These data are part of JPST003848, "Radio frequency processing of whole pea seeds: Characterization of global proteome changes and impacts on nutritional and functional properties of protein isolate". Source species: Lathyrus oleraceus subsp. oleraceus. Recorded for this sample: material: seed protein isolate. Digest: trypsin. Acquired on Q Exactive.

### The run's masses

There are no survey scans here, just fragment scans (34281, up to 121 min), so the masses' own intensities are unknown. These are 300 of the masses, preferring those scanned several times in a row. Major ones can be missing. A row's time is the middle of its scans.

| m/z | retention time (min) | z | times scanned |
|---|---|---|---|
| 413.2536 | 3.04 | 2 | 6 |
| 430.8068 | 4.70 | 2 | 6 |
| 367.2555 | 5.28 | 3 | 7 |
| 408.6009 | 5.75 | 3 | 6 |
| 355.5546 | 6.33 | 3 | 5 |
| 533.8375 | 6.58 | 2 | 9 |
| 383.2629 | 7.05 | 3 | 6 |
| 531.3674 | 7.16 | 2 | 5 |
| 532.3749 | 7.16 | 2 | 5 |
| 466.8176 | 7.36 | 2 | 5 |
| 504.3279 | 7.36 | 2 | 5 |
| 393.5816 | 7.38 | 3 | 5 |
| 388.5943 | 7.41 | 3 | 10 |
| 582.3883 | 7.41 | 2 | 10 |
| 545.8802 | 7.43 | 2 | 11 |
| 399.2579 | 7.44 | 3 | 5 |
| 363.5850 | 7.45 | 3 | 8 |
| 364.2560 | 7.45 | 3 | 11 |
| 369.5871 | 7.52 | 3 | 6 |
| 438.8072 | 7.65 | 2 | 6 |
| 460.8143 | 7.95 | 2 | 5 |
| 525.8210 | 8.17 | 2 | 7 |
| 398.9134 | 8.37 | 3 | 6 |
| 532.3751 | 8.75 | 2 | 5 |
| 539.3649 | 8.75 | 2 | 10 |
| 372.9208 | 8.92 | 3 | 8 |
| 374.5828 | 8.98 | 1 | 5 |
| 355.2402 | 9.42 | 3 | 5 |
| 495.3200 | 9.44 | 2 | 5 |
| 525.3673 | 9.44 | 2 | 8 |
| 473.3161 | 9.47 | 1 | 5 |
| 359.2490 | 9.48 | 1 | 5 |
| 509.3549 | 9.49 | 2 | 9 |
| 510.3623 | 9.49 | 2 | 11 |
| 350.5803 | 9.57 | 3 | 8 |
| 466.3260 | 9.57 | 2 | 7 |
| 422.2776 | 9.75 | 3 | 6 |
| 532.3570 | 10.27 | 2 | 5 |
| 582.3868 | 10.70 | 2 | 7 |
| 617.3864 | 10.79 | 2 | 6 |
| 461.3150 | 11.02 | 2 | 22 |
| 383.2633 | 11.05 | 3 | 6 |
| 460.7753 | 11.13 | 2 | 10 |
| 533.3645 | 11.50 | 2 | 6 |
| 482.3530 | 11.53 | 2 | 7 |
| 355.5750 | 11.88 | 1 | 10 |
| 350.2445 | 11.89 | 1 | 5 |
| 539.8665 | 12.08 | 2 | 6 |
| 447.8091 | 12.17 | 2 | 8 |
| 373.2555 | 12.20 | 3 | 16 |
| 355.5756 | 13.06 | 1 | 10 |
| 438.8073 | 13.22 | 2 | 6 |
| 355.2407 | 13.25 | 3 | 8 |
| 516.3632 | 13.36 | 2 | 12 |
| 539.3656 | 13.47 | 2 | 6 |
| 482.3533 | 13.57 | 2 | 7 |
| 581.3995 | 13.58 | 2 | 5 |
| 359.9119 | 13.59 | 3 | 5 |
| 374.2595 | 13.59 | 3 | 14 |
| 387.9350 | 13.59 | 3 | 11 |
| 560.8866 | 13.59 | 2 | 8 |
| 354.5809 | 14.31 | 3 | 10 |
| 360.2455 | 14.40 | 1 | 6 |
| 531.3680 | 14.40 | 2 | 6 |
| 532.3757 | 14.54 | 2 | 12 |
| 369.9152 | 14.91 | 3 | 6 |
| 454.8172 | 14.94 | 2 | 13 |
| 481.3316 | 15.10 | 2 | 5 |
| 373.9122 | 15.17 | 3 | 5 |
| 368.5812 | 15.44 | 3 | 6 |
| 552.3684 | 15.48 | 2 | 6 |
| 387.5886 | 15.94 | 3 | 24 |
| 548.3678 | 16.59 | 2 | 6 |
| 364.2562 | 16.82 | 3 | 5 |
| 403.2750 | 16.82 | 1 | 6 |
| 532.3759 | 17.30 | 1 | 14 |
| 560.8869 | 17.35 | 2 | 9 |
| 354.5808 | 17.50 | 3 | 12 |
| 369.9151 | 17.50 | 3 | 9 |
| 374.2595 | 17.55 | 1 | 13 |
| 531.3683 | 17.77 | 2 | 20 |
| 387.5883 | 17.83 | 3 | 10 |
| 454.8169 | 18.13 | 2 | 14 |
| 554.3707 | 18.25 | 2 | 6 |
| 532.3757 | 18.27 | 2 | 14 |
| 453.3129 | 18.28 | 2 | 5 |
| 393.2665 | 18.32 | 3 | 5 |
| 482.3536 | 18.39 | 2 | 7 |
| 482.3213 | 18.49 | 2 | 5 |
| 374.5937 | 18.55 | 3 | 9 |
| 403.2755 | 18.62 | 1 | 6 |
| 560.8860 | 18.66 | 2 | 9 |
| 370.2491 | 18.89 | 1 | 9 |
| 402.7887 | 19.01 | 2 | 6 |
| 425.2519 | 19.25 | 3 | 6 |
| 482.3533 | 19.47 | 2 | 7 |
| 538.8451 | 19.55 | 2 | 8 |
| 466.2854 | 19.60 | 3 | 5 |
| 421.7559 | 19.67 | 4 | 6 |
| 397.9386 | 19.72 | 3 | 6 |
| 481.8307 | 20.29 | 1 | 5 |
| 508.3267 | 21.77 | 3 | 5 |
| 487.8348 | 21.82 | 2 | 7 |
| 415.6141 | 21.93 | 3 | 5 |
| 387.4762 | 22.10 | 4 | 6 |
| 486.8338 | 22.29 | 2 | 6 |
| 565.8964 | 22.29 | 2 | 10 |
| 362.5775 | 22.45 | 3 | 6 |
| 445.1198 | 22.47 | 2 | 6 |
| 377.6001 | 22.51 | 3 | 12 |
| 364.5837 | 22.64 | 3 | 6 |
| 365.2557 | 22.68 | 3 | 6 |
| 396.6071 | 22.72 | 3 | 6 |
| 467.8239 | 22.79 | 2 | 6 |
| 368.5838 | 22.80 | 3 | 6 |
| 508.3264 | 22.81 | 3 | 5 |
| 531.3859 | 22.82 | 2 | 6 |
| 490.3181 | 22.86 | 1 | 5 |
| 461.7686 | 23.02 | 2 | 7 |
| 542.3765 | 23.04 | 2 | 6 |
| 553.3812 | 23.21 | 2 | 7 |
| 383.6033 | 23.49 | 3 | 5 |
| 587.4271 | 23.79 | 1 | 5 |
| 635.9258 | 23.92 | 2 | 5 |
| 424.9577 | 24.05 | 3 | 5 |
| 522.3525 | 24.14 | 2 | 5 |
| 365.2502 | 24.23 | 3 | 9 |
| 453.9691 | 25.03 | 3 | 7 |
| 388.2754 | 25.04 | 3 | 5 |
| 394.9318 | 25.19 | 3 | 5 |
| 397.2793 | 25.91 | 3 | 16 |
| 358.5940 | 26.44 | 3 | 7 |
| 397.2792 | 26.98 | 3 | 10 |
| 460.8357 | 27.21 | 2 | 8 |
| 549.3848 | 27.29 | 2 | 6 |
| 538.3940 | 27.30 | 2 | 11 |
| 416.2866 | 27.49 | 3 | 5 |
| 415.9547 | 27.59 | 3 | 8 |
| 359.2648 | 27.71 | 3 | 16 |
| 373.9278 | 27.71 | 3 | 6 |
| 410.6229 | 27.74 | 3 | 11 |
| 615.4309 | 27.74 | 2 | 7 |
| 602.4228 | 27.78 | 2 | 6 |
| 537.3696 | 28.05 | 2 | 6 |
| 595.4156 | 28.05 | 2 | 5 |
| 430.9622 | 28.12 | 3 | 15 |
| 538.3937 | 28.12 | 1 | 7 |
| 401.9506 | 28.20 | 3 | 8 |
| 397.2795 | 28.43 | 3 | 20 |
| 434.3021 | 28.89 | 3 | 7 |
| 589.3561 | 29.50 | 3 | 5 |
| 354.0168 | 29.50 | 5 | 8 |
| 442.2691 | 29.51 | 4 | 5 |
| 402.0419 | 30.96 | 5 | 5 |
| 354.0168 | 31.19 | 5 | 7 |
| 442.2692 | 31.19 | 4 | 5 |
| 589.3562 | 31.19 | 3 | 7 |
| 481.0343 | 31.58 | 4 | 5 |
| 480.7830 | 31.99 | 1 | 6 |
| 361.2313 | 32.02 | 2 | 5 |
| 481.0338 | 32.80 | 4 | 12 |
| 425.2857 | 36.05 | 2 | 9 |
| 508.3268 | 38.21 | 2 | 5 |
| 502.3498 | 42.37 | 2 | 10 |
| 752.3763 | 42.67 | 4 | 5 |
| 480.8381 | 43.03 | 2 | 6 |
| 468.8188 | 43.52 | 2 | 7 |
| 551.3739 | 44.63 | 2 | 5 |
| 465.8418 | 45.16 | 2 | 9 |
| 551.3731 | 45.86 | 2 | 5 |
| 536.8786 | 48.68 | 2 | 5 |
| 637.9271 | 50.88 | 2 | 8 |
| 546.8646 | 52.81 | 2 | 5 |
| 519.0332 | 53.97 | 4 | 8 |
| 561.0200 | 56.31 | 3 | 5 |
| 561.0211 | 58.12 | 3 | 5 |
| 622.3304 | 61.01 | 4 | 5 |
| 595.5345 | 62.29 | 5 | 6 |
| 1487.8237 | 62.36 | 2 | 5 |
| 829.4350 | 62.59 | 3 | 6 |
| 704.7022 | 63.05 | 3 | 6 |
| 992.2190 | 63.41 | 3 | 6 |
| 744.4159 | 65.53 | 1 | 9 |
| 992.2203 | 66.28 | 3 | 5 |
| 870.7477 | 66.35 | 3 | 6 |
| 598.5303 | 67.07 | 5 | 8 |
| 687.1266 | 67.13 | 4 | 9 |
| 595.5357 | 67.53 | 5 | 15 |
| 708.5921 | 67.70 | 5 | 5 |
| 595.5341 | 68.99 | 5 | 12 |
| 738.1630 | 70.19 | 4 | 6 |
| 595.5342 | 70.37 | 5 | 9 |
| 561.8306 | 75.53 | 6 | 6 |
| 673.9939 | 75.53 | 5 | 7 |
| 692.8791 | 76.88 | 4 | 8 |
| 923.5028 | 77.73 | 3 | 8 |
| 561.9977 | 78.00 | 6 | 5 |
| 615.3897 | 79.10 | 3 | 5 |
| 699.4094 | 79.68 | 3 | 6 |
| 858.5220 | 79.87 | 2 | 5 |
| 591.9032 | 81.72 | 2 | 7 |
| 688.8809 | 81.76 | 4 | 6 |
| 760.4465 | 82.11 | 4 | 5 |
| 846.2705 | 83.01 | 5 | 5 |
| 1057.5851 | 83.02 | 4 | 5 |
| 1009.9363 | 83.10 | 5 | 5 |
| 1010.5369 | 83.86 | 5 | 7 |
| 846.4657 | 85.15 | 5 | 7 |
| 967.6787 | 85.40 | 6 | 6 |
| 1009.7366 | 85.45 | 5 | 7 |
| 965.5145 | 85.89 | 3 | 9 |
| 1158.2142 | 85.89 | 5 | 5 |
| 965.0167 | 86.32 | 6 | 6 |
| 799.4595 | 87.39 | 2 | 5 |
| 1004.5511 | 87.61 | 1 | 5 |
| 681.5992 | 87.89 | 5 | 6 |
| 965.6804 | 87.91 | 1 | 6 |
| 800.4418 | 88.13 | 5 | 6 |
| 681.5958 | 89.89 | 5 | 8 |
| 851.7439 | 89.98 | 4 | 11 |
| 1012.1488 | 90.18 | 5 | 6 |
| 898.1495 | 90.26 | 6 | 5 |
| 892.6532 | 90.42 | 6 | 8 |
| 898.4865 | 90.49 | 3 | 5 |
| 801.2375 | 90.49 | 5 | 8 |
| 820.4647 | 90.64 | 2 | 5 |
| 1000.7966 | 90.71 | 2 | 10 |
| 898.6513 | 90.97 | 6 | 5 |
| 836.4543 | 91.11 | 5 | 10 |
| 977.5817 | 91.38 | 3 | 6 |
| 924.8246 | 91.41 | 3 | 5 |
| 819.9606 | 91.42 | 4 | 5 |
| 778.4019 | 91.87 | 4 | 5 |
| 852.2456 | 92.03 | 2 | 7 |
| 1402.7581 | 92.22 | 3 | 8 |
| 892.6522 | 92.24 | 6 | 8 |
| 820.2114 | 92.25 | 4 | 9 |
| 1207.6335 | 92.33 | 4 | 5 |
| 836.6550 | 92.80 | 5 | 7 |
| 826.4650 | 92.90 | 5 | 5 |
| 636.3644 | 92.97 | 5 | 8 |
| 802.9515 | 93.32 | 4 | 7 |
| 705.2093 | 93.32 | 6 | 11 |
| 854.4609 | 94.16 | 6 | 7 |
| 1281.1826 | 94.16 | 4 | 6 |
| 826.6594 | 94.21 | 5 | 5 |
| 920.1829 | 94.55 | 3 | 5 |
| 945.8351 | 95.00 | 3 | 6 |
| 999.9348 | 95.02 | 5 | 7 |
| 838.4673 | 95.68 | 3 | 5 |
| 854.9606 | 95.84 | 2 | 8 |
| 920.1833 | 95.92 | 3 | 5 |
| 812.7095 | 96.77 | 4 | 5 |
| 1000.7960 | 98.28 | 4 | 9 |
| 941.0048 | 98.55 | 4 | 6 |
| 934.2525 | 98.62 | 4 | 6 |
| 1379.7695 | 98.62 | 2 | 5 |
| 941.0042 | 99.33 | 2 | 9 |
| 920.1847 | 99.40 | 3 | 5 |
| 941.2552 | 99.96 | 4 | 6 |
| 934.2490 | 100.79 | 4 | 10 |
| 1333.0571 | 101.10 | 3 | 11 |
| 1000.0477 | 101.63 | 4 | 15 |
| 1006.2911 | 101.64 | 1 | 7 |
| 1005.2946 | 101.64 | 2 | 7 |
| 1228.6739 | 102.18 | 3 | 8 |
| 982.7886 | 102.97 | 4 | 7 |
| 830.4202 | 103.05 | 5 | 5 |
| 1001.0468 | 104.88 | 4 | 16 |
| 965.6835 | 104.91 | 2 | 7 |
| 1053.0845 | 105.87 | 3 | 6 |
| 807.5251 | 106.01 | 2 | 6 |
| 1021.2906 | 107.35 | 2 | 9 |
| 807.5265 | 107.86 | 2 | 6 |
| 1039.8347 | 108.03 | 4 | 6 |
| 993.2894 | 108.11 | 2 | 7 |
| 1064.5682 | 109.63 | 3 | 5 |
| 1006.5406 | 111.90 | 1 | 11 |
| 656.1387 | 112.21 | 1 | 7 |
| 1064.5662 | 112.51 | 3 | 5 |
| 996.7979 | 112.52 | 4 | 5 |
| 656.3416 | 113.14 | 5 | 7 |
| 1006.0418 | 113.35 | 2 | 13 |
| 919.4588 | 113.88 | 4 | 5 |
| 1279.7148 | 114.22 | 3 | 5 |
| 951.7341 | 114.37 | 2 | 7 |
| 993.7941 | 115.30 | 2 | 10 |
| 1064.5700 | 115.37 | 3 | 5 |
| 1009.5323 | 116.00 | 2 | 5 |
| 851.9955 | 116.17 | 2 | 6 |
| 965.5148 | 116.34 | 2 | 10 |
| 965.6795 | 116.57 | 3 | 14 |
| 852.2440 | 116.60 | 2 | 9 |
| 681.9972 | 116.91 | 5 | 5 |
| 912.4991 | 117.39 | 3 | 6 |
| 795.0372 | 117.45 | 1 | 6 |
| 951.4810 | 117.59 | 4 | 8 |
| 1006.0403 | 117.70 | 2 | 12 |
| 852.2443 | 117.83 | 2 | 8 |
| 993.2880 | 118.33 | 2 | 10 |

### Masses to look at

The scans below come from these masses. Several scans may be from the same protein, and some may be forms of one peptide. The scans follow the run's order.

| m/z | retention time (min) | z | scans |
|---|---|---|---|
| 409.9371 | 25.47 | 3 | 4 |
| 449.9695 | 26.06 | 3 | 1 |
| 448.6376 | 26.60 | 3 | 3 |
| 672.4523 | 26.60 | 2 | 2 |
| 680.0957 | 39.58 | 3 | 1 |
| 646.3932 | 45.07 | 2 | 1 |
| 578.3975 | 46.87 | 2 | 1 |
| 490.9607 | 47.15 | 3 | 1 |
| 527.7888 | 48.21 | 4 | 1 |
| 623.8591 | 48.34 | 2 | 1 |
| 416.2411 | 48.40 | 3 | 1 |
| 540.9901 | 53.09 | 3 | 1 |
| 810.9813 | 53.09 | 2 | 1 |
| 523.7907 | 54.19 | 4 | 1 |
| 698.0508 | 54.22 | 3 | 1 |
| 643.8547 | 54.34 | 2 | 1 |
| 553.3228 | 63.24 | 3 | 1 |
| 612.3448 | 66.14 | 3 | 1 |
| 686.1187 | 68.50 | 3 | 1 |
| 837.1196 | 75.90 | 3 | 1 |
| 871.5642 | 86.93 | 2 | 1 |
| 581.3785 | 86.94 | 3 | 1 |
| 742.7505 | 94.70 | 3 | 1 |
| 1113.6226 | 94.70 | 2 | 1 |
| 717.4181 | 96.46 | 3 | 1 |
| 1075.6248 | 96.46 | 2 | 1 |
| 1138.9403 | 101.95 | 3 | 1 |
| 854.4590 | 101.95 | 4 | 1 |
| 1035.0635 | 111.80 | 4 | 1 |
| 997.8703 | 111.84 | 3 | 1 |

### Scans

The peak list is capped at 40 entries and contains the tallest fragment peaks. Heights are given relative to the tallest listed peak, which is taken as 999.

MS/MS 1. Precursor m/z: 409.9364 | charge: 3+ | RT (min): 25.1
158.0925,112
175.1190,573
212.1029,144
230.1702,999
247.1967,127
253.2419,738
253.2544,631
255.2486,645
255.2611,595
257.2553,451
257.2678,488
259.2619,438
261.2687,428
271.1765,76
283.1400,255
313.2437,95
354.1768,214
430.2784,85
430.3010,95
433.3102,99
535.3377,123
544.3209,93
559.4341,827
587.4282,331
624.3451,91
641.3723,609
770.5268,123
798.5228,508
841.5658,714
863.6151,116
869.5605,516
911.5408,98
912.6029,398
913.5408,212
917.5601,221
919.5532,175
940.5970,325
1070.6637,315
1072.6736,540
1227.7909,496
Matches:
1) [TMT6plex]-K[TMT6plex]PNAAIR, probability 0.99
Assigned peaks:
tag ion: 230.17
a1: 559.43
a4: 841.57
y6: 641.37
y1: 175.12
b4: 869.56
b3: 798.52
prec: 1227.79
a5: 912.60
b1: 587.43
b5: 940.60
internal PNA: 283.14
internal PNAA: 354.18
a3: 770.53
y1-NH3: 158.09
y5: 544.32
y6-NH3: 624.35
y4: 430.28
y2-NH3: 271.18

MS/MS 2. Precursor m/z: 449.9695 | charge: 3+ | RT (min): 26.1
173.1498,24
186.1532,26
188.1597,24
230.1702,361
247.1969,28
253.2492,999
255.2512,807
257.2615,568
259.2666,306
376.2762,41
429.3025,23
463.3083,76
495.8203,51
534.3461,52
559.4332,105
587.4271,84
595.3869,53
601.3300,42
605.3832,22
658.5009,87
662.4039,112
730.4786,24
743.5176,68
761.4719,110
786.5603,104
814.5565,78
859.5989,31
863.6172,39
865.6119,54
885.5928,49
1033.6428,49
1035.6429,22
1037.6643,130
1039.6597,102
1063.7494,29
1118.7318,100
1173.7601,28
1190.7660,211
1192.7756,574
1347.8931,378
Matches:
1) [TMT6plex]-K[TMT6plex]VGAASK[TMT6plex], probability 0.90
Assigned peaks:
prec: 1347.89
tag ion: 230.17
y5: 662.40
y6: 761.47
a1: 559.43
a4: 786.56
a2: 658.50
b1: 587.43
b4: 814.56
y2: 463.31
b3: 743.52
y3: 534.35
b5: 885.59
y1: 376.28
y4: 605.38

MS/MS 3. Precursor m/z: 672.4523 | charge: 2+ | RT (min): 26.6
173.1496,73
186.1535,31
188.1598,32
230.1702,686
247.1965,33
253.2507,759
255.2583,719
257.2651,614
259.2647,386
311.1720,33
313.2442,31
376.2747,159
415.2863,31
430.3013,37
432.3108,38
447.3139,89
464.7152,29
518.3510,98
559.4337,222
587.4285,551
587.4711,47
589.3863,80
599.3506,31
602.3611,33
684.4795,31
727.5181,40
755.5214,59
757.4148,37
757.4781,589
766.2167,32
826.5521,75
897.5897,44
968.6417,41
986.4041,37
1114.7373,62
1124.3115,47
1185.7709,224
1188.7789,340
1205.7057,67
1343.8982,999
Matches:
1) [TMT6plex]-K[TMT6plex]PAAAAK[TMT6plex], probability 0.99
Assigned peaks:
prec: 1343.90
tag ion: 230.17
y6: 757.48
b1: 587.43
a1: 559.43
y1: 376.27
y3: 518.35
y2: 447.31
y4: 589.39
b4: 826.55
b3: 755.52
b5: 897.59
b6: 968.64
a3: 727.52
internal PAAA: 311.17
b2: 684.48

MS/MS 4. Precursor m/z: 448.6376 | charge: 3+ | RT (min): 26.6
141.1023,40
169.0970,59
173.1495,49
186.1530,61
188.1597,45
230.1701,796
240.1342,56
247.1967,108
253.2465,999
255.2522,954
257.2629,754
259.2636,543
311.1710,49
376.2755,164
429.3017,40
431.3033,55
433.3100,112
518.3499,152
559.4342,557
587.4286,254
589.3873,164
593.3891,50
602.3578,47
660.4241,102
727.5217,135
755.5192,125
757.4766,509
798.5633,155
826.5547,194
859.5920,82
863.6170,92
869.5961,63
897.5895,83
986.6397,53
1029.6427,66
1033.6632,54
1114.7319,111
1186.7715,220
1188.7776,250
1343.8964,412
Same neutral mass as scan 3, in a different charge state and at about the same time. Shared peaks include that scan's b1, b3, b4, b5, y1, y3, y4 and y6.
Matches:
1) [TMT6plex]-K[TMT6plex]PAAAAK[TMT6plex], probability 0.99
Assigned peaks:
tag ion: 230.17
a1: 559.43
y6: 757.48
prec: 1343.90
b1: 587.43
b4: 826.55
y1: 376.28
y4: 589.39
a4: 798.56
y3: 518.35
a3: 727.52
b3: 755.52
y5: 660.42
b5: 897.59
a5: 869.60
internal PAA: 240.13
internal PAAA: 311.17
y2-H2O: 429.30

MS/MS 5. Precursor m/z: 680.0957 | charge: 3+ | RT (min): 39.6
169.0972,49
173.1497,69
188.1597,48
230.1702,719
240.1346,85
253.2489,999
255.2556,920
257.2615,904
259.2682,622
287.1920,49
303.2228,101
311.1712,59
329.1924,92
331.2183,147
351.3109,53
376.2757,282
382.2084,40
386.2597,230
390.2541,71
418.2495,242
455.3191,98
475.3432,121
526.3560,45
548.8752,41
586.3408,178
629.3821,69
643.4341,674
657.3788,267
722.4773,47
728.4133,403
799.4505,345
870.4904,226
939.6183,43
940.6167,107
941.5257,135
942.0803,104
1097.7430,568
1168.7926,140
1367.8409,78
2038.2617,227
Matches:
1) [TMT6plex]-TSPAAAAAAPK[TMT6plex]PAVK[TMT6plex], probability 0.99
Assigned peaks:
tag ion: 230.17
y4: 643.43
y6: 1097.74
b6: 728.41
b7: 799.45
y1: 376.28
b5: 657.38
b2: 418.25
prec: 2038.26
b8: 870.49
b4: 586.34
b1: 331.22
y7: 1168.79
b9: 941.53
y2: 475.34
a1: 303.22
internal PK[TMT6plex]: 455.32
internal PAA: 240.13
a2: 390.25
a5: 629.38
internal PAAA: 311.17
internal PA: 169.10
internal PK[TMT6plex]PAV: 722.48
internal APK[TMT6plex]: 526.36
internal PAAAA: 382.21

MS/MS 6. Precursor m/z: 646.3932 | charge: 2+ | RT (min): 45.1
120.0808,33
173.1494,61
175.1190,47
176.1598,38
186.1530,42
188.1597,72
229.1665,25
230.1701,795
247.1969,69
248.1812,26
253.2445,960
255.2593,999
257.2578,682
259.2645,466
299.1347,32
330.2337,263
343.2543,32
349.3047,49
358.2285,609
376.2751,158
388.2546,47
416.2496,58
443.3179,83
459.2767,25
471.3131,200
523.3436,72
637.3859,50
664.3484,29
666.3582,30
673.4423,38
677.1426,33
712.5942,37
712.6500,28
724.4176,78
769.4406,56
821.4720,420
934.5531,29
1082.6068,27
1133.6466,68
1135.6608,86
Matches:
1) [TMT6plex]-QLPSNFK[TMT6plex], probability 0.99
Assigned peaks:
tag ion: 230.17
b1: 358.23
y5: 821.47
a1: 330.23
b2: 471.31
y1: 376.28
a2: 443.32
y4: 724.42
y2: 523.34
b5: 769.44
y3: 637.39
immonium F: 120.08
internal PSN: 299.13
y6: 934.55

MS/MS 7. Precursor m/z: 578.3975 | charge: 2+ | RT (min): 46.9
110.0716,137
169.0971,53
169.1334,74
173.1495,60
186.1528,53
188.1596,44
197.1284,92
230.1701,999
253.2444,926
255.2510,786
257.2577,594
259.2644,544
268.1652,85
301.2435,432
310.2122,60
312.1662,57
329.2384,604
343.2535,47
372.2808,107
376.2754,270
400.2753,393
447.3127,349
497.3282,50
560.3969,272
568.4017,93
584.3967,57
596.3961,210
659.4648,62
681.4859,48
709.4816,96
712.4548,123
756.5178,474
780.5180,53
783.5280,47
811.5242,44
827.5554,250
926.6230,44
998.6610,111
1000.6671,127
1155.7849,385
Matches:
1) [TMT6plex]-VAPVIAK[TMT6plex], probability 0.99
Assigned peaks:
tag ion: 230.17
b1: 329.24
y5: 756.52
a1: 301.24
b2: 400.28
prec: 1155.78
y2: 447.31
y3: 560.40
y1: 376.28
y6: 827.56
b4: 596.40
a2: 372.28
b5: 709.48
a4: 568.40
internal APV: 268.17
y4: 659.46
internal PVI: 310.21
b6: 780.52
b3: 497.33
a5: 681.49

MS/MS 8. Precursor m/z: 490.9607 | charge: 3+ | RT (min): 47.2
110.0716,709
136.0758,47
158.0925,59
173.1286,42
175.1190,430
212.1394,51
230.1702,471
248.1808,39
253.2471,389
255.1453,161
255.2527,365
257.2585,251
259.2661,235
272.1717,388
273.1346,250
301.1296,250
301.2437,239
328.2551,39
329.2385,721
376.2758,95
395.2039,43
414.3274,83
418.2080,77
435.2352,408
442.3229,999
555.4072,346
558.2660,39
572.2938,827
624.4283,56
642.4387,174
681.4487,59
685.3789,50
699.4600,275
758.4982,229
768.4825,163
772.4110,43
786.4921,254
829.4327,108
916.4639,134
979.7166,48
Matches:
1) [TMT6plex]-VLISGSIHYPR, probability 0.99
Assigned peaks:
b2: 442.32
y4: 572.29
b1: 329.24
immonium H: 110.07
tag ion: 230.17
y1: 175.12
y3: 435.24
y2: 272.17
b3: 555.41
b5: 699.46
b6: 786.49
internal HY-CO: 273.13
internal HY: 301.13
a1: 301.24
a6: 758.50
b4: 642.44
b6-H2O: 768.48
y2-NH3: 255.15
y8: 916.46
y7: 829.43
a2: 414.33
y3-NH3: 418.21
y1-NH3: 158.09
b5-H2O: 681.45
b4-H2O: 624.43
y5: 685.38
immonium Y: 136.08
internal GSIH: 395.20
y6: 772.41

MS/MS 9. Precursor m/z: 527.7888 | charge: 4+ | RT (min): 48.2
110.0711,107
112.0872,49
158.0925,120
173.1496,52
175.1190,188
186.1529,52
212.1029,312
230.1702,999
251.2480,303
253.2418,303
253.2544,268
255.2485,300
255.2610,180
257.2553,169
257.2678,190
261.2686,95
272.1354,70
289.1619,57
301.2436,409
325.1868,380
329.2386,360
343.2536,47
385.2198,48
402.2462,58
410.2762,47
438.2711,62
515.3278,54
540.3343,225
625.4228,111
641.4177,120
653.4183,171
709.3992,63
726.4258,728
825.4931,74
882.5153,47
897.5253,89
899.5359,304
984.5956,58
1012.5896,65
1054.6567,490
Matches:
1) [TMT6plex]-LLANHPHFGVALM[Oxidation]TADR, probability 0.90
Assigned peaks:
tag ion: 230.17
y1: 175.12
y1-NH3: 158.09
b4: 641.42
immonium H: 110.07
y2-H2O: 272.14
b7: 1012.59
b6^2: 438.27
a7: 984.60
immonium R-NH3: 112.09
b1: 343.25

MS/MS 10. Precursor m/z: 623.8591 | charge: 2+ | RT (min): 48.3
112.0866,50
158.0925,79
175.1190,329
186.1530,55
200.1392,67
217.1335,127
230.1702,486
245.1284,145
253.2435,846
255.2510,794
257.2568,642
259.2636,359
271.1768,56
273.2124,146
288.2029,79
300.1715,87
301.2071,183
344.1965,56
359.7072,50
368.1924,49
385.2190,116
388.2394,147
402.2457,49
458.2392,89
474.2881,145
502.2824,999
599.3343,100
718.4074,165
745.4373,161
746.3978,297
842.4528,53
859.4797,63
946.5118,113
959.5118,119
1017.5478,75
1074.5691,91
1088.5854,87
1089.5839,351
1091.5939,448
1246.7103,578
Matches:
1) [TMT6plex]-ASNPFVNLR, probability 0.99
Assigned peaks:
b3: 502.28
prec: 1246.71
tag ion: 230.17
y1: 175.12
b5: 746.40
b1: 301.21
a5: 718.41
y6: 745.44
b2: 388.24
a1: 273.21
a3: 474.29
b7: 959.51
y3-NH3: 385.22
y8: 946.51
b4: 599.33
internal NPFV: 458.24
y2: 288.20
y1-NH3: 158.09
y7: 859.48
internal PFV: 344.20
y2-NH3: 271.18
y7-NH3: 842.45
immonium R-NH3: 112.09
y3: 402.25

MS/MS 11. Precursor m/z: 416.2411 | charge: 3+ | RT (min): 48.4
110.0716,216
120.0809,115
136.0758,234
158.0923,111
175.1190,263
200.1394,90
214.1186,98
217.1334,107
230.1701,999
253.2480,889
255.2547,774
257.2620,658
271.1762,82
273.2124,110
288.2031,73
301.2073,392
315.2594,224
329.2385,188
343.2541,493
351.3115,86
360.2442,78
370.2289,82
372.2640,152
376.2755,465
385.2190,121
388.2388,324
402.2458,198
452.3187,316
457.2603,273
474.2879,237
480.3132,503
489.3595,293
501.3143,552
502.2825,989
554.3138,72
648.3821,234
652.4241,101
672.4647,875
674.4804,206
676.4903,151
Same neutral mass as scan 10, at another charge and at about the same time. Shared peaks include scan 10's b1, b2, b3, y1, y2 and y3.
Matches:
1) [TMT6plex]-ASNPFVNLR, probability 0.99
Assigned peaks:
tag ion: 230.17
b3: 502.28
y4: 501.31
b1: 301.21
b2: 388.24
y1: 175.12
a3: 474.29
y5: 648.38
y3: 402.25
y3-NH3: 385.22
immonium F: 120.08
y1-NH3: 158.09
a1: 273.21
y2-NH3: 271.18
b2-H2O: 370.23
a2: 360.24
y2: 288.20

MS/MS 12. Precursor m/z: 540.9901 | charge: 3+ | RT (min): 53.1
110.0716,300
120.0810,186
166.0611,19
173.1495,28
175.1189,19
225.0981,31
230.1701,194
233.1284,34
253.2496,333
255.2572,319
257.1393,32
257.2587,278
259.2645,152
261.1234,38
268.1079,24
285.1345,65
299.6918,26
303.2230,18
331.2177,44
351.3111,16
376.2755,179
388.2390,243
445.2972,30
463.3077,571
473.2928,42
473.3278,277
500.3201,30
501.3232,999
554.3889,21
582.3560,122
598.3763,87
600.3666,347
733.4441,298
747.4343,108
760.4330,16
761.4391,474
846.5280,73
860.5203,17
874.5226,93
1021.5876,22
Matches:
1) [TMT6plex]-TGLPYIFHSK[TMT6plex], probability 0.99
Assigned peaks:
b3: 501.32
y2: 463.31
b5: 761.44
y3: 600.37
immonium H: 110.07
a5: 733.44
a3: 473.33
b2: 388.24
tag ion: 230.17
immonium F: 120.08
y1: 376.28
y3-H2O: 582.36
y4: 747.43
b6: 874.52
b4: 598.38
a6: 846.53
internal FH: 285.13
b1: 331.22
internal PY: 261.12
internal PY-CO: 233.13
internal FH-CO: 257.14
internal HS: 225.10
y2-H2O: 445.30
b7: 1021.59
a1: 303.22
y5: 860.52

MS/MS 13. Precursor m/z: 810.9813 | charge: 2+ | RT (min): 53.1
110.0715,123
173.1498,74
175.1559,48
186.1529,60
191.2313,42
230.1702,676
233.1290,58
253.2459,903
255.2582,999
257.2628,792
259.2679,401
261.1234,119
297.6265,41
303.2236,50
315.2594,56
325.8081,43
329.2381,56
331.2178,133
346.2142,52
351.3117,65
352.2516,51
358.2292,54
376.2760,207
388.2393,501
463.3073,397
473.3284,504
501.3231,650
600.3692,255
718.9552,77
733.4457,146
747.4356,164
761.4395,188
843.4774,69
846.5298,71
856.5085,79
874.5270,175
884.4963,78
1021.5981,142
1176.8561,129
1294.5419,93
The same neutral mass as scan 12, at another charge and at about the same time. Recurring here: that scan's b3, b5, b6, b7, y1, y2, y3 and y4.
Matches:
1) [TMT6plex]-TGLPYIFHSK[TMT6plex], probability 0.99
Assigned peaks:
tag ion: 230.17
b3: 501.32
a3: 473.33
b2: 388.24
y2: 463.31
y3: 600.37
y1: 376.28
b5: 761.44
b6: 874.53
y4: 747.44
a5: 733.45
b7: 1021.60
b1: 331.22
immonium H: 110.07
internal PY: 261.12
b6-H2O: 856.51
a6: 846.53
internal PY-CO: 233.13
a1: 303.22

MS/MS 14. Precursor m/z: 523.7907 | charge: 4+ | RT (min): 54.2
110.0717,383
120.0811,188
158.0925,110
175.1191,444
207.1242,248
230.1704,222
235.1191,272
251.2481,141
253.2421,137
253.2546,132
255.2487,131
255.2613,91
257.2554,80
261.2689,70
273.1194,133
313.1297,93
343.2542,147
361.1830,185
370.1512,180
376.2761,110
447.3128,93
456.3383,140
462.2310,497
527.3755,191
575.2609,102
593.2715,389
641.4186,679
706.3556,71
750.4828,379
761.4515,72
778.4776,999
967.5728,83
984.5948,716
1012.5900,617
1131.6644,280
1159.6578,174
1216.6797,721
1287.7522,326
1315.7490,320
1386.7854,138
Against scan 9, this peptide measures about 15.99 Da lighter. Recurring here: scan 9's b1, b4, b7 and y1.
Matches:
1) [TMT6plex]-LLANHPHFGVALMTADR, probability 0.99
Assigned peaks:
b5: 778.48
b9: 1216.68
a7: 984.59
b4: 641.42
b7: 1012.59
y4: 462.23
y1: 175.12
y5: 593.27
immonium H: 110.07
a5: 750.48
a10: 1287.75
b10: 1315.75
a8: 1131.66
internal HP: 235.12
internal HP-CO: 207.12
tag ion: 230.17
b3: 527.38
immonium F: 120.08
y3: 361.18
b8: 1159.66
b1: 343.25
b2: 456.34
b11: 1386.79
y2-NH3: 273.12
y1-NH3: 158.09
y5-H2O: 575.26
b5-NH3: 761.45
y6: 706.36

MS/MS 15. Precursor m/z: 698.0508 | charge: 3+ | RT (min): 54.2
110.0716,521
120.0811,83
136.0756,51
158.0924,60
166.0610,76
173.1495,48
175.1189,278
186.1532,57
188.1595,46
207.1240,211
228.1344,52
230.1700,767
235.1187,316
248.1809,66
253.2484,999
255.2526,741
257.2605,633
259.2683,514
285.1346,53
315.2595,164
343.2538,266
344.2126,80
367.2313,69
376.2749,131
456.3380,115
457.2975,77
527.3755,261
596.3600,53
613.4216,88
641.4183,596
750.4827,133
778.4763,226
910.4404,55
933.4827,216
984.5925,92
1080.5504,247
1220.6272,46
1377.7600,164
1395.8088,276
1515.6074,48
Same neutral mass as scan 14, at another charge and at about the same time. The peaks in common include that scan's b1, b2, b3, b4, b5 and y1.
Matches:
1) [TMT6plex]-LLANHPHFGVALMTADR, probability 0.99
Assigned peaks:
tag ion: 230.17
b4: 641.42
immonium H: 110.07
y1: 175.12
b1: 343.25
b3: 527.38
y10: 1080.55
b5: 778.48
y9: 933.48
a1: 315.26
a5: 750.48
b2: 456.34
a4: 613.42
immonium F: 120.08
y1-NH3: 158.09
internal GVA: 228.13

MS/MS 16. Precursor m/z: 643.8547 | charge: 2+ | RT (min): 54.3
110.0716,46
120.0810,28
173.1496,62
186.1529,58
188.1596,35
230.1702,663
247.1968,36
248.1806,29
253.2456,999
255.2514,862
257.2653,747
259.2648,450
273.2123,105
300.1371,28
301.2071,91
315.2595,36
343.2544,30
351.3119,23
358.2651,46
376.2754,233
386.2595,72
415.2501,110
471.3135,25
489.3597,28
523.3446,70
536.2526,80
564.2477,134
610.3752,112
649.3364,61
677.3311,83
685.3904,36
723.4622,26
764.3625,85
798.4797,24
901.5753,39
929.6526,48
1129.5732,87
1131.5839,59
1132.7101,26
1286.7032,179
Matches:
1) [+229.1629]-ANC[+45.9877]ISFK[+229.1629], probability 0.90
Assigned peaks:
tag ion: 230.17
y1: 376.28
prec: 1286.70
b3: 564.25
y3: 610.38
b2: 415.25
a1: 273.21
b1: 301.21
b5: 764.36
b4: 677.33
a3: 536.25
y2: 523.34
a4: 649.34
y1-H2O: 358.27
immonium F: 120.08
y4: 723.46

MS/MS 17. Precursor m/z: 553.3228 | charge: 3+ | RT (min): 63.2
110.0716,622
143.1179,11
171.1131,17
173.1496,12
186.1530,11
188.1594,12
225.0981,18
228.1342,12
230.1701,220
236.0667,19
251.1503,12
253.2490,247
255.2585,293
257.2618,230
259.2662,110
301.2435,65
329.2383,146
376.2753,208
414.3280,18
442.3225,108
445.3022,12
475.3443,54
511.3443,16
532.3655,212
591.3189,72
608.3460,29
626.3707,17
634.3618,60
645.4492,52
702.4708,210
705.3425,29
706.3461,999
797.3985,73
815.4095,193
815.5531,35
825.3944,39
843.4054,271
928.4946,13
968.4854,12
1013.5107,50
Matches:
1) [+229.1629]-VIC[+45.9877]DHLGLGVK[+229.1629], probability 0.90
Assigned peaks:
b4: 706.35
immonium H: 110.07
b5: 843.41
tag ion: 230.17
y3: 532.37
y5: 702.47
y1: 376.28
a5: 815.41
b1: 329.24
b2: 442.32
b3: 591.32
a1: 301.24
y2: 475.34
y4: 645.45
b7: 1013.51
b5-H2O: 825.39
y6: 815.55
a2: 414.33
internal LG: 171.11
internal GLG: 228.13
internal HL: 251.15
internal LG-CO: 143.12

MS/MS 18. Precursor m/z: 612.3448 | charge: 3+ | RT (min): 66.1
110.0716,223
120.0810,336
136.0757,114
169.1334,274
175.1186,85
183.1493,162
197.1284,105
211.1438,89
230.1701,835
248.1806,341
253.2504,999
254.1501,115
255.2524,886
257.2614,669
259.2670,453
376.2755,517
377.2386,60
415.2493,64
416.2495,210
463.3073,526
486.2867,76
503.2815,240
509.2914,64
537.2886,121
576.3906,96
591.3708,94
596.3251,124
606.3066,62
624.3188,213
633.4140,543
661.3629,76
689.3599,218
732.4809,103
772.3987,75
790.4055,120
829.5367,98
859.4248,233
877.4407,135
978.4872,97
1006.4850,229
Matches:
1) [TMT6plex]-WSWTSEPVGISK[TMT6plex], probability 0.99
Assigned peaks:
tag ion: 230.17
y4: 633.41
y2: 463.31
y1: 376.28
b2: 503.28
b5-H2O: 859.42
b6: 1006.49
b3: 689.36
b1: 416.25
b5: 877.44
b4: 790.41
internal PVG: 254.15
y5: 732.48
y6: 829.54
a6: 978.49
y3: 576.39
a3: 661.36
b4-H2O: 772.40

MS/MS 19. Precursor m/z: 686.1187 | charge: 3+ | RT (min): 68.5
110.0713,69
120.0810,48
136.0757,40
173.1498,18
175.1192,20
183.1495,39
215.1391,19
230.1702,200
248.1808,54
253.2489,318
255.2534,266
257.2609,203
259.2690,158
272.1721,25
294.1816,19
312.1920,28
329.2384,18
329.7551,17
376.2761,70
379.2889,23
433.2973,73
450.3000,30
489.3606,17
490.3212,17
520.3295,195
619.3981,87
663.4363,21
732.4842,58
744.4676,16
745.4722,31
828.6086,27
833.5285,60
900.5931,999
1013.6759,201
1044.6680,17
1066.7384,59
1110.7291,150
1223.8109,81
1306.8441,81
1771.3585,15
Matches:
1) [TMT6plex]-VK[TMT6plex]VDIPITLVSGK[TMT6plex], probability 0.99
Assigned peaks:
b4: 900.59
b5: 1013.68
tag ion: 230.17
y3: 520.33
b6: 1110.73
y4: 619.40
b8-H2O: 1306.84
b7: 1223.81
y2: 433.30
y1: 376.28
y6: 833.53
y5: 732.48
internal PIT: 312.19
internal IT: 215.14
internal PIT-H2O: 294.18
b1: 329.24

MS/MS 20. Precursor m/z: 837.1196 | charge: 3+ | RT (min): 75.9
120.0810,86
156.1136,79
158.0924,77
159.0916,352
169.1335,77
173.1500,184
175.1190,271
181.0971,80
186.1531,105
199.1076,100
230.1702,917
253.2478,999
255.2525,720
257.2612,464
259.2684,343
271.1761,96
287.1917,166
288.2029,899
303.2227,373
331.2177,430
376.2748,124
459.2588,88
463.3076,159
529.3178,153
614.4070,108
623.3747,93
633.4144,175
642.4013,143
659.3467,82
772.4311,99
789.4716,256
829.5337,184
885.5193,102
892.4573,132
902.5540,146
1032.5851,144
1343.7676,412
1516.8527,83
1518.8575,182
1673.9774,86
Matches:
1) [TMT6plex]-SLGSSSSGWSWISEPVGISK[TMT6plex], probability 0.85
Assigned peaks:
tag ion: 230.17
immonium W: 159.09
y6: 829.53
y4: 633.41
y2: 463.31
b8: 892.46
y1: 376.27

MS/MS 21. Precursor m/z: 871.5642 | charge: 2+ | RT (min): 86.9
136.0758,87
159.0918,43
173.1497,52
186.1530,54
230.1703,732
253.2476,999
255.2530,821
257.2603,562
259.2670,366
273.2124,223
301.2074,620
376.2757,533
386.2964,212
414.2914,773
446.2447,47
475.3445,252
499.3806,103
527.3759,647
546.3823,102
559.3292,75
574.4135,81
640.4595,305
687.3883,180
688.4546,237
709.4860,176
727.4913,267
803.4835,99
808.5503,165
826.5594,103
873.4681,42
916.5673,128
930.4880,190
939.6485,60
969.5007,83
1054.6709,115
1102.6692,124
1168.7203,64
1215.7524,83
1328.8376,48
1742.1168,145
Matches:
1) [TMT6plex]-AIIISVIDNVVK[TMT6plex], probability 0.99
Assigned peaks:
b2: 414.29
tag ion: 230.17
b3: 527.38
b1: 301.21
y1: 376.28
b4: 640.46
b5: 727.49
y2: 475.34
y4: 688.45
a1: 273.21
a2: 386.30
b5-H2O: 709.49
b6-H2O: 808.55
prec: 1742.12
y6: 916.57
y8: 1102.67
b8: 1054.67
b6: 826.56
a3: 499.38
y5: 803.48
y9: 1215.75
y3: 574.41
b9: 1168.72
b7: 939.65
y10: 1328.84

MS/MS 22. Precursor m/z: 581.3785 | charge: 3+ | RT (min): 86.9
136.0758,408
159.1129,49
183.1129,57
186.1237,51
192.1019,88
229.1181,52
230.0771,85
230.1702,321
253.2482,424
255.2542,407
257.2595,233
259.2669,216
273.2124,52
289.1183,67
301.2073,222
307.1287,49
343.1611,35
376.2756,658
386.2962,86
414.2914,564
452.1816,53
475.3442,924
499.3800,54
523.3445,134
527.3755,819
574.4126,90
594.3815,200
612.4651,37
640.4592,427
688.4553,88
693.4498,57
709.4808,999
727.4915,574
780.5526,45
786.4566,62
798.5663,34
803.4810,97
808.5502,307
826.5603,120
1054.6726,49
Same neutral mass as scan 21, at another charge and at about the same time. Shared peaks include that scan's b5, b6, b8, y1, y2, y3, y4 and y5.
Matches:
1) [TMT6plex]-AIIISVIDNVVK[TMT6plex], probability 0.99
Assigned peaks:
b5-H2O: 709.48
y2: 475.34
b3: 527.38
y1: 376.28
b5: 727.49
b2: 414.29
b4: 640.46
tag ion: 230.17
b6-H2O: 808.55
b1: 301.21
b6: 826.56
y5: 803.48
y3: 574.41
y4: 688.46
a2: 386.30
internal DN: 230.08
y5-NH3: 786.46
a3: 499.38
internal ID: 229.12
a1: 273.21
b8: 1054.67
a4: 612.47
internal IDN: 343.16
a6: 798.57

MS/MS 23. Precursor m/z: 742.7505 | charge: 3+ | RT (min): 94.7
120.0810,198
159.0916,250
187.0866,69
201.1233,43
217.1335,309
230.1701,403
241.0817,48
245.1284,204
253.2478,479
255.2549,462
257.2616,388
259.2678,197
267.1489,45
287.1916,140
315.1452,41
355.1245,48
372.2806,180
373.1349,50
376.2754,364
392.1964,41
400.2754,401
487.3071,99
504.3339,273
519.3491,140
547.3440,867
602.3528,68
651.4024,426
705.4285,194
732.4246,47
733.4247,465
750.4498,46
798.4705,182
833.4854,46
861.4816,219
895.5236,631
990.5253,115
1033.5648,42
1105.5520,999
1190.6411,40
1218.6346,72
Matches:
1) [TMT6plex]-GIFWQEDIIPFFQK[TMT6plex], probability 0.99
Assigned peaks:
b7: 1105.55
b3: 547.34
y5: 895.52
b4: 733.42
y3: 651.40
tag ion: 230.17
b2: 400.28
y1: 376.28
internal PF-CO: 217.13
y2: 504.33
immonium W: 159.09
b5: 861.48
internal PF: 245.13
immonium F: 120.08
a4: 705.43
y4: 798.47
a2: 372.28
b1: 287.19
a3: 519.35
b6: 990.53
y2-NH3: 487.31
b8: 1218.63
internal QED: 373.13
internal QED-H2O: 355.12
a5: 833.49
internal WQ: 315.15
internal PFF: 392.20
a8: 1190.64

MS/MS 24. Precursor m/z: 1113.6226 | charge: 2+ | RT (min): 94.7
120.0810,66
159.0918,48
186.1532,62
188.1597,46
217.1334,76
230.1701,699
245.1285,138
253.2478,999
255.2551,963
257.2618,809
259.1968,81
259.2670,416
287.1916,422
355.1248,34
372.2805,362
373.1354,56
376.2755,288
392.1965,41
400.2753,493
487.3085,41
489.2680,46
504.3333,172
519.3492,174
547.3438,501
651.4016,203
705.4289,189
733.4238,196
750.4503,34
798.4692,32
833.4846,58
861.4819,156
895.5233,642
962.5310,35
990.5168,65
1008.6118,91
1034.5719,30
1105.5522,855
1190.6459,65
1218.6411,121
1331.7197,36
Same neutral mass as scan 23, in a different charge state and at about the same time. Recurring here: that scan's b6, b7, b8, y1, y2, y3, y4 and y5.
Matches:
1) [TMT6plex]-GIFWQEDIIPFFQK[TMT6plex], probability 0.99
Assigned peaks:
b7: 1105.55
tag ion: 230.17
y5: 895.52
b3: 547.34
b2: 400.28
b1: 287.19
a2: 372.28
y1: 376.28
y3: 651.40
b4: 733.42
a4: 705.43
a3: 519.35
y2: 504.33
b5: 861.48
internal PF: 245.13
b8: 1218.64
y6: 1008.61
a1: 259.20
internal PF-CO: 217.13
immonium F: 120.08
b6: 990.52
a8: 1190.65
a5: 833.48
internal QED: 373.14
immonium W: 159.09
internal PFF: 392.20
y2-NH3: 487.31
b9: 1331.72
a6: 962.53
internal QED-H2O: 355.12
y4: 798.47

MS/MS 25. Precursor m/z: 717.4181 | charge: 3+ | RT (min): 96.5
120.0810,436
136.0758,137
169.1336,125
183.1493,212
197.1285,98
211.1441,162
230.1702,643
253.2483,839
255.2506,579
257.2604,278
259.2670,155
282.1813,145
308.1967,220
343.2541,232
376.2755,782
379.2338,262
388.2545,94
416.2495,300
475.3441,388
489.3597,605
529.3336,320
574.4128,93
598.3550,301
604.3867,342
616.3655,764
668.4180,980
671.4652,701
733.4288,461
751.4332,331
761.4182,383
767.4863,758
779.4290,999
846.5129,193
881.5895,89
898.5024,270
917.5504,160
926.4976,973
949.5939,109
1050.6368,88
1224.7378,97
Matches:
1) [TMT6plex]-WLSYFPPLAIEDLK[TMT6plex], probability 0.99
Assigned peaks:
b4: 779.43
b5: 926.50
y1: 376.28
b3: 616.37
tag ion: 230.17
y2: 489.36
y4: 733.43
immonium F: 120.08
b4-H2O: 761.42
y3: 604.39
a4: 751.43
b2: 529.33
b3-H2O: 598.36
b1: 416.25
a5: 898.50
internal PPLA: 379.23
internal PPL: 308.20
internal PL-CO: 183.15
y5: 846.51
internal PL: 211.14
y6: 917.55
internal PLA: 282.18
immonium Y: 136.08
y9: 1224.74
a1: 388.25
Further peaks fit a co-eluting peptide: [TMT6plex]-LPLDVISTLSPLPVVK[TMT6plex] (3+, m/z 717.13): y2 475.34, y3 574.41, b4 668.42, y4 671.47, b5 767.49

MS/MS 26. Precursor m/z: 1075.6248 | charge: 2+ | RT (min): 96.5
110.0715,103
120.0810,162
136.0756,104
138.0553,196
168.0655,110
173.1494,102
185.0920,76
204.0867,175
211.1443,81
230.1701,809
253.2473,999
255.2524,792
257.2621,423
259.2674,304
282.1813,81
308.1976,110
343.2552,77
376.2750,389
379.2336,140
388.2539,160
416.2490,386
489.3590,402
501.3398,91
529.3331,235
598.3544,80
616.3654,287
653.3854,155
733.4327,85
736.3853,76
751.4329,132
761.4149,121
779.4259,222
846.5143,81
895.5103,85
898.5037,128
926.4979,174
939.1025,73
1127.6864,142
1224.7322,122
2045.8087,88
The same neutral mass as scan 25, in a different charge state and at about the same time. Shared peaks include that scan's b3, b4, b5, y1, y2, y4, y5 and y9.
Matches:
1) [TMT6plex]-WLSYFPPLAIEDLK[TMT6plex], probability 0.99
Assigned peaks:
tag ion: 230.17
y2: 489.36
y1: 376.28
b1: 416.25
b3: 616.37
b2: 529.33
b4: 779.43
b5: 926.50
immonium F: 120.08
a1: 388.25
y8: 1127.69
internal PPLA: 379.23
a4: 751.43
a5: 898.50
y9: 1224.73
b4-H2O: 761.41
internal PPL: 308.20
immonium Y: 136.08
a2: 501.34
y4: 733.43
y5: 846.51
internal PLA: 282.18
b3-H2O: 598.35

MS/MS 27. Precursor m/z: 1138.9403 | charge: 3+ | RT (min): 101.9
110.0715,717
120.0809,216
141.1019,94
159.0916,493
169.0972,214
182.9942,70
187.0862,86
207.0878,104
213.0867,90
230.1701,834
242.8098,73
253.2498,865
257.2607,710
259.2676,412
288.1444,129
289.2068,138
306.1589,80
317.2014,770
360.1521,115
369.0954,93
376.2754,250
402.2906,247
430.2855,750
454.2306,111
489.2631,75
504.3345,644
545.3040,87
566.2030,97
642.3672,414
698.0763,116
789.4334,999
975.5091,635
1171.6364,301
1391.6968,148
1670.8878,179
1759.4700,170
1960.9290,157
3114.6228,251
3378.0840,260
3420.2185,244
Matches:
1) [TMT6plex]-SIPDFWLTAFLSHPALGDLLNEEDQK[TMT6plex], probability 0.90
Assigned peaks:
b5: 789.43
tag ion: 230.17
b1: 317.20
b2: 430.29
immonium H: 110.07
y2: 504.33
b6: 975.51
immonium W: 159.09
b4: 642.37
b8-H2O: 1171.64
y1: 376.28
a2: 402.29
immonium F: 120.08
internal PA: 169.10
y13: 1670.89
a1: 289.21
internal PDF: 360.15
internal PALGD: 454.23
internal PA-CO: 141.10
internal PD: 213.09

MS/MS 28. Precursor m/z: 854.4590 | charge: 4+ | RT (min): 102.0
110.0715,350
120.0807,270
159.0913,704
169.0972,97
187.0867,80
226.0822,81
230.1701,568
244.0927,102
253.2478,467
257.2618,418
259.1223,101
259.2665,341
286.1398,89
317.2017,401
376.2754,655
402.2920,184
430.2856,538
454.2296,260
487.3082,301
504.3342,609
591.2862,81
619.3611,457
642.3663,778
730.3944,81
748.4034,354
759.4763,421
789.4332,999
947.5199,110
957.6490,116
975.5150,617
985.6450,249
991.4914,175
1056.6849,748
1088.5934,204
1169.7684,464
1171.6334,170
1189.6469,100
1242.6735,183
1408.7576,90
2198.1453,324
Same neutral mass as scan 27, in a different charge state and at about the same time. The peaks in common include scan 27's b1, b2, b4, b5, b6, y1 and y2.
Matches:
1) [TMT6plex]-SIPDFWLTAFLSHPALGDLLNEEDQK[TMT6plex], probability 0.99
Assigned peaks:
b5: 789.43
b4: 642.37
immonium W: 159.09
y1: 376.28
b6: 975.52
y2: 504.33
tag ion: 230.17
b2: 430.29
y3: 619.36
b1: 317.20
y4: 748.40
immonium H: 110.07
b18: 2198.15
y2-NH3: 487.31
immonium F: 120.08
internal PALGD: 454.23
b7: 1088.59
a2: 402.29
b9-H2O: 1242.67
y6: 991.49
b8-H2O: 1171.63
a6: 947.52
internal NE: 244.09
b8: 1189.65
internal PA: 169.10
internal LGD: 286.14
y4-H2O: 730.39
internal NE-H2O: 226.08

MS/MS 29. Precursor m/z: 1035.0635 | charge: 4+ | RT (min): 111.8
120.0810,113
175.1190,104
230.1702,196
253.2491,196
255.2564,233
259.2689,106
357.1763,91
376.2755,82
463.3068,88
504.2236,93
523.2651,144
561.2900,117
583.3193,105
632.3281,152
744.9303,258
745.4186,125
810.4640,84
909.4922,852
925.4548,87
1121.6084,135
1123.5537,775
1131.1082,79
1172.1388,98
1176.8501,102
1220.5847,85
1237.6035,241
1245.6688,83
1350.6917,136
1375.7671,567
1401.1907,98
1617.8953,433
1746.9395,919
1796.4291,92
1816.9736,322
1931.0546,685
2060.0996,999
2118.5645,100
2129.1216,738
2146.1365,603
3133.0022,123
Matches:
1) [TMT6plex]-AMEAISEGK[TMT6plex]LEEAIESLTEAIILNPTSAIMYANR, probability 0.90
Assigned peaks:
b15: 2060.10
b12: 1746.94
b13^2: 909.49
y10: 1123.55
b16-H2O: 2129.12
b14: 1931.05
b9: 1375.77
b11: 1617.90
b10^2: 744.93
y11: 1237.60
tag ion: 230.17
b4: 632.33
y4: 523.27
y12: 1350.69
b17-H2O^2: 1121.61
b5: 745.42
b3: 561.29
y1: 175.12
b18-H2O^2: 1172.14
internal PTSA: 357.18
y8: 925.45
y11-NH3: 1220.58
b19^2: 1245.67

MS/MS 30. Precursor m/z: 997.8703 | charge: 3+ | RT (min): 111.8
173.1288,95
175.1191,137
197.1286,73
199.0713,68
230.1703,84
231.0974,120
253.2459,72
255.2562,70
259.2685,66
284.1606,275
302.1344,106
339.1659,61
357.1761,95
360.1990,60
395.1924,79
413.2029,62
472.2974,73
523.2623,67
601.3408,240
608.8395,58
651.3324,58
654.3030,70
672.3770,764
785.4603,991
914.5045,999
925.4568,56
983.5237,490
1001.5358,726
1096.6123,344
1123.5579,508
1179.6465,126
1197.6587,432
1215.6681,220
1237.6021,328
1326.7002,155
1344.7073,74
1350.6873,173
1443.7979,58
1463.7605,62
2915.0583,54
Relative to scan 29, the neutral mass is about 1145.64 Da lighter. Shared peaks include scan 29's y1, y4, y8, y10, y11 and y12.
Matches:
1) [TMT6plex]-LEEAIESLTEAIILNPTSAIMYANR, probability 0.99
Assigned peaks:
b6: 914.50
b5: 785.46
b4: 672.38
b7: 1001.54
y10: 1123.56
b7-H2O: 983.52
b9-H2O: 1197.66
b8-H2O: 1096.61
y11: 1237.60
b3: 601.34
b9: 1215.67
y12: 1350.69
b10-H2O: 1326.70
y1: 175.12
internal TE: 231.10
internal TEA: 302.13
internal PTSA: 357.18
tag ion: 230.17
b10: 1344.71
b2: 472.30
y5: 654.30
y4: 523.26
y13: 1463.76
y3: 360.20
y8: 925.46

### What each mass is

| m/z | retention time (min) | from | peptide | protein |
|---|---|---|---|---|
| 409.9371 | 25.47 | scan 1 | [TMT6plex]-K[TMT6plex]PNAAIR | STI1 domain-containing protein (A0A9D4XES0) |
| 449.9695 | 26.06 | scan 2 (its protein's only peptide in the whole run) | [TMT6plex]-K[TMT6plex]VGAASK[TMT6plex] | Glucuronokinase 1 (A0A9D5BEQ0) (rests on one peptide) |
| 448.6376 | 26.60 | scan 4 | [TMT6plex]-K[TMT6plex]PAAAAK[TMT6plex] | H15 domain-containing protein (A0A9D5AW65) |
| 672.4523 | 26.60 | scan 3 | [TMT6plex]-K[TMT6plex]PAAAAK[TMT6plex] | H15 domain-containing protein (A0A9D5AW65) |
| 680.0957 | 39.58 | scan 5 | [TMT6plex]-TSPAAAAAAPK[TMT6plex]PAVK[TMT6plex] | H15 domain-containing protein (A0A9D5AW65) |
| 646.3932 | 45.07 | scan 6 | [TMT6plex]-QLPSNFK[TMT6plex] | H15 domain-containing protein (A0A9D5AW65) |
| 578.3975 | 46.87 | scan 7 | [TMT6plex]-VAPVIAK[TMT6plex] | STI1 domain-containing protein (A0A9D4XES0) |
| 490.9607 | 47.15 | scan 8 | [TMT6plex]-VLISGSIHYPR | Beta-galactosidase (A0A9D4VVH3) |
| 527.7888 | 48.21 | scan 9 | [TMT6plex]-LLANHPHFGVALM[Oxidation]TADR | Probable N-acetyl-gamma-glutamyl-phosphate reductase, chloroplastic (A0A9D5A921) |
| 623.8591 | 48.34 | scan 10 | [TMT6plex]-ASNPFVNLR | UDP-arabinopyranose mutase (A0A9D4Y4X1) |
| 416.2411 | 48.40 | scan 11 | [TMT6plex]-ASNPFVNLR | UDP-arabinopyranose mutase (A0A9D4Y4X1) |
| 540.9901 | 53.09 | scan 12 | [TMT6plex]-TGLPYIFHSK[TMT6plex] | UDP-arabinopyranose mutase (A0A9D4Y4X1) |
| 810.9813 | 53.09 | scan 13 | [TMT6plex]-TGLPYIFHSK[TMT6plex] | UDP-arabinopyranose mutase (A0A9D4Y4X1) |
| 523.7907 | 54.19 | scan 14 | [TMT6plex]-LLANHPHFGVALMTADR | Probable N-acetyl-gamma-glutamyl-phosphate reductase, chloroplastic (A0A9D5A921) |
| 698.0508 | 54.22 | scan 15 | [TMT6plex]-LLANHPHFGVALMTADR | Probable N-acetyl-gamma-glutamyl-phosphate reductase, chloroplastic (A0A9D5A921) |
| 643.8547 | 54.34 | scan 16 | [+229.1629]-ANC[+45.9877]ISFK[+229.1629] | UDP-arabinopyranose mutase (A0A9D4Y4X1) |
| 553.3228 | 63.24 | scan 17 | [+229.1629]-VIC[+45.9877]DHLGLGVK[+229.1629] | UDP-arabinopyranose mutase (A0A9D4Y4X1) |
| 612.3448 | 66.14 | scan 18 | [TMT6plex]-WSWTSEPVGISK[TMT6plex] | a variant or close relative of Beta-galactosidase (A0A9D4VVH3) |
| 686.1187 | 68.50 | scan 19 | [TMT6plex]-VK[TMT6plex]VDIPITLVSGK[TMT6plex] | Beta-galactosidase (A0A9D4VVH3) |
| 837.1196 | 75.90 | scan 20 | [TMT6plex]-SLGSSSSGWSWISEPVGISK[TMT6plex] | Beta-galactosidase (A0A9D4VVH3) |
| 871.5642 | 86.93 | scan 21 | [TMT6plex]-AIIISVIDNVVK[TMT6plex] | Probable N-acetyl-gamma-glutamyl-phosphate reductase, chloroplastic (A0A9D5A921) |
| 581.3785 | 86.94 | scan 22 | [TMT6plex]-AIIISVIDNVVK[TMT6plex] | Probable N-acetyl-gamma-glutamyl-phosphate reductase, chloroplastic (A0A9D5A921) |
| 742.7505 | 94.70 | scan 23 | [TMT6plex]-GIFWQEDIIPFFQK[TMT6plex] | UDP-arabinopyranose mutase (A0A9D4Y4X1) |
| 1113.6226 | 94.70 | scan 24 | [TMT6plex]-GIFWQEDIIPFFQK[TMT6plex] | UDP-arabinopyranose mutase (A0A9D4Y4X1) |
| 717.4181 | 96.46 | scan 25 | [TMT6plex]-WLSYFPPLAIEDLK[TMT6plex] | leucine--tRNA ligase (A0A9D5AIW8) |
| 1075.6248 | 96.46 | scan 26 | [TMT6plex]-WLSYFPPLAIEDLK[TMT6plex] | leucine--tRNA ligase (A0A9D5AIW8) |
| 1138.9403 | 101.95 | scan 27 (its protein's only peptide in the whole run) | [TMT6plex]-SIPDFWLTAFLSHPALGDLLNEEDQK[TMT6plex] | NAP1- protein 2 (A0A9D5AJU2) (rests on one peptide) |
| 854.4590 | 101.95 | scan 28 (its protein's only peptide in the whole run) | [TMT6plex]-SIPDFWLTAFLSHPALGDLLNEEDQK[TMT6plex] | NAP1- protein 2 (A0A9D5AJU2) (rests on one peptide) |
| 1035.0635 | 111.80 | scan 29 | [TMT6plex]-AMEAISEGK[TMT6plex]LEEAIESLTEAIILNPTSAIMYANR | STI1 domain-containing protein (A0A9D4XES0) |
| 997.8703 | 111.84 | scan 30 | [TMT6plex]-LEEAIESLTEAIILNPTSAIMYANR | STI1 domain-containing protein (A0A9D4XES0) |

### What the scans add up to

- Scans 1, 7, 29 and 30: 4 peptides of STI1 domain-containing protein (KIW84_042089, A0A9D4XES0). These scans cover residues 121-154, 163-169 and 426-432 of its 441 residues.
- Scans 3, 4, 5 and 6: 3 peptides of H15 domain-containing protein (KIW84_032098, A0A9D5AW65). These scans cover residues 93-99, 136-142 and 251-265 of its 298 residues.
- Scans 8, 18, 19 and 20: 4 peptides of Beta-galactosidase (KIW84_076119, A0A9D4VVH3) or of its close relatives.
- Scans 9, 14, 15, 21 and 22: 2 peptides of Probable N-acetyl-gamma-glutamyl-phosphate reductase, chloroplastic (KIW84_063014, A0A9D5A921). These scans cover residues 89-105 and 373-384 of its 413 residues.
- Scans 10, 11, 12, 13, 16, 17, 23 and 24: 5 peptides of UDP-arabinopyranose mutase (KIW84_036192, A0A9D4Y4X1). These scans cover residues 73-79, 245-274 and 279-292 of its 353 residues.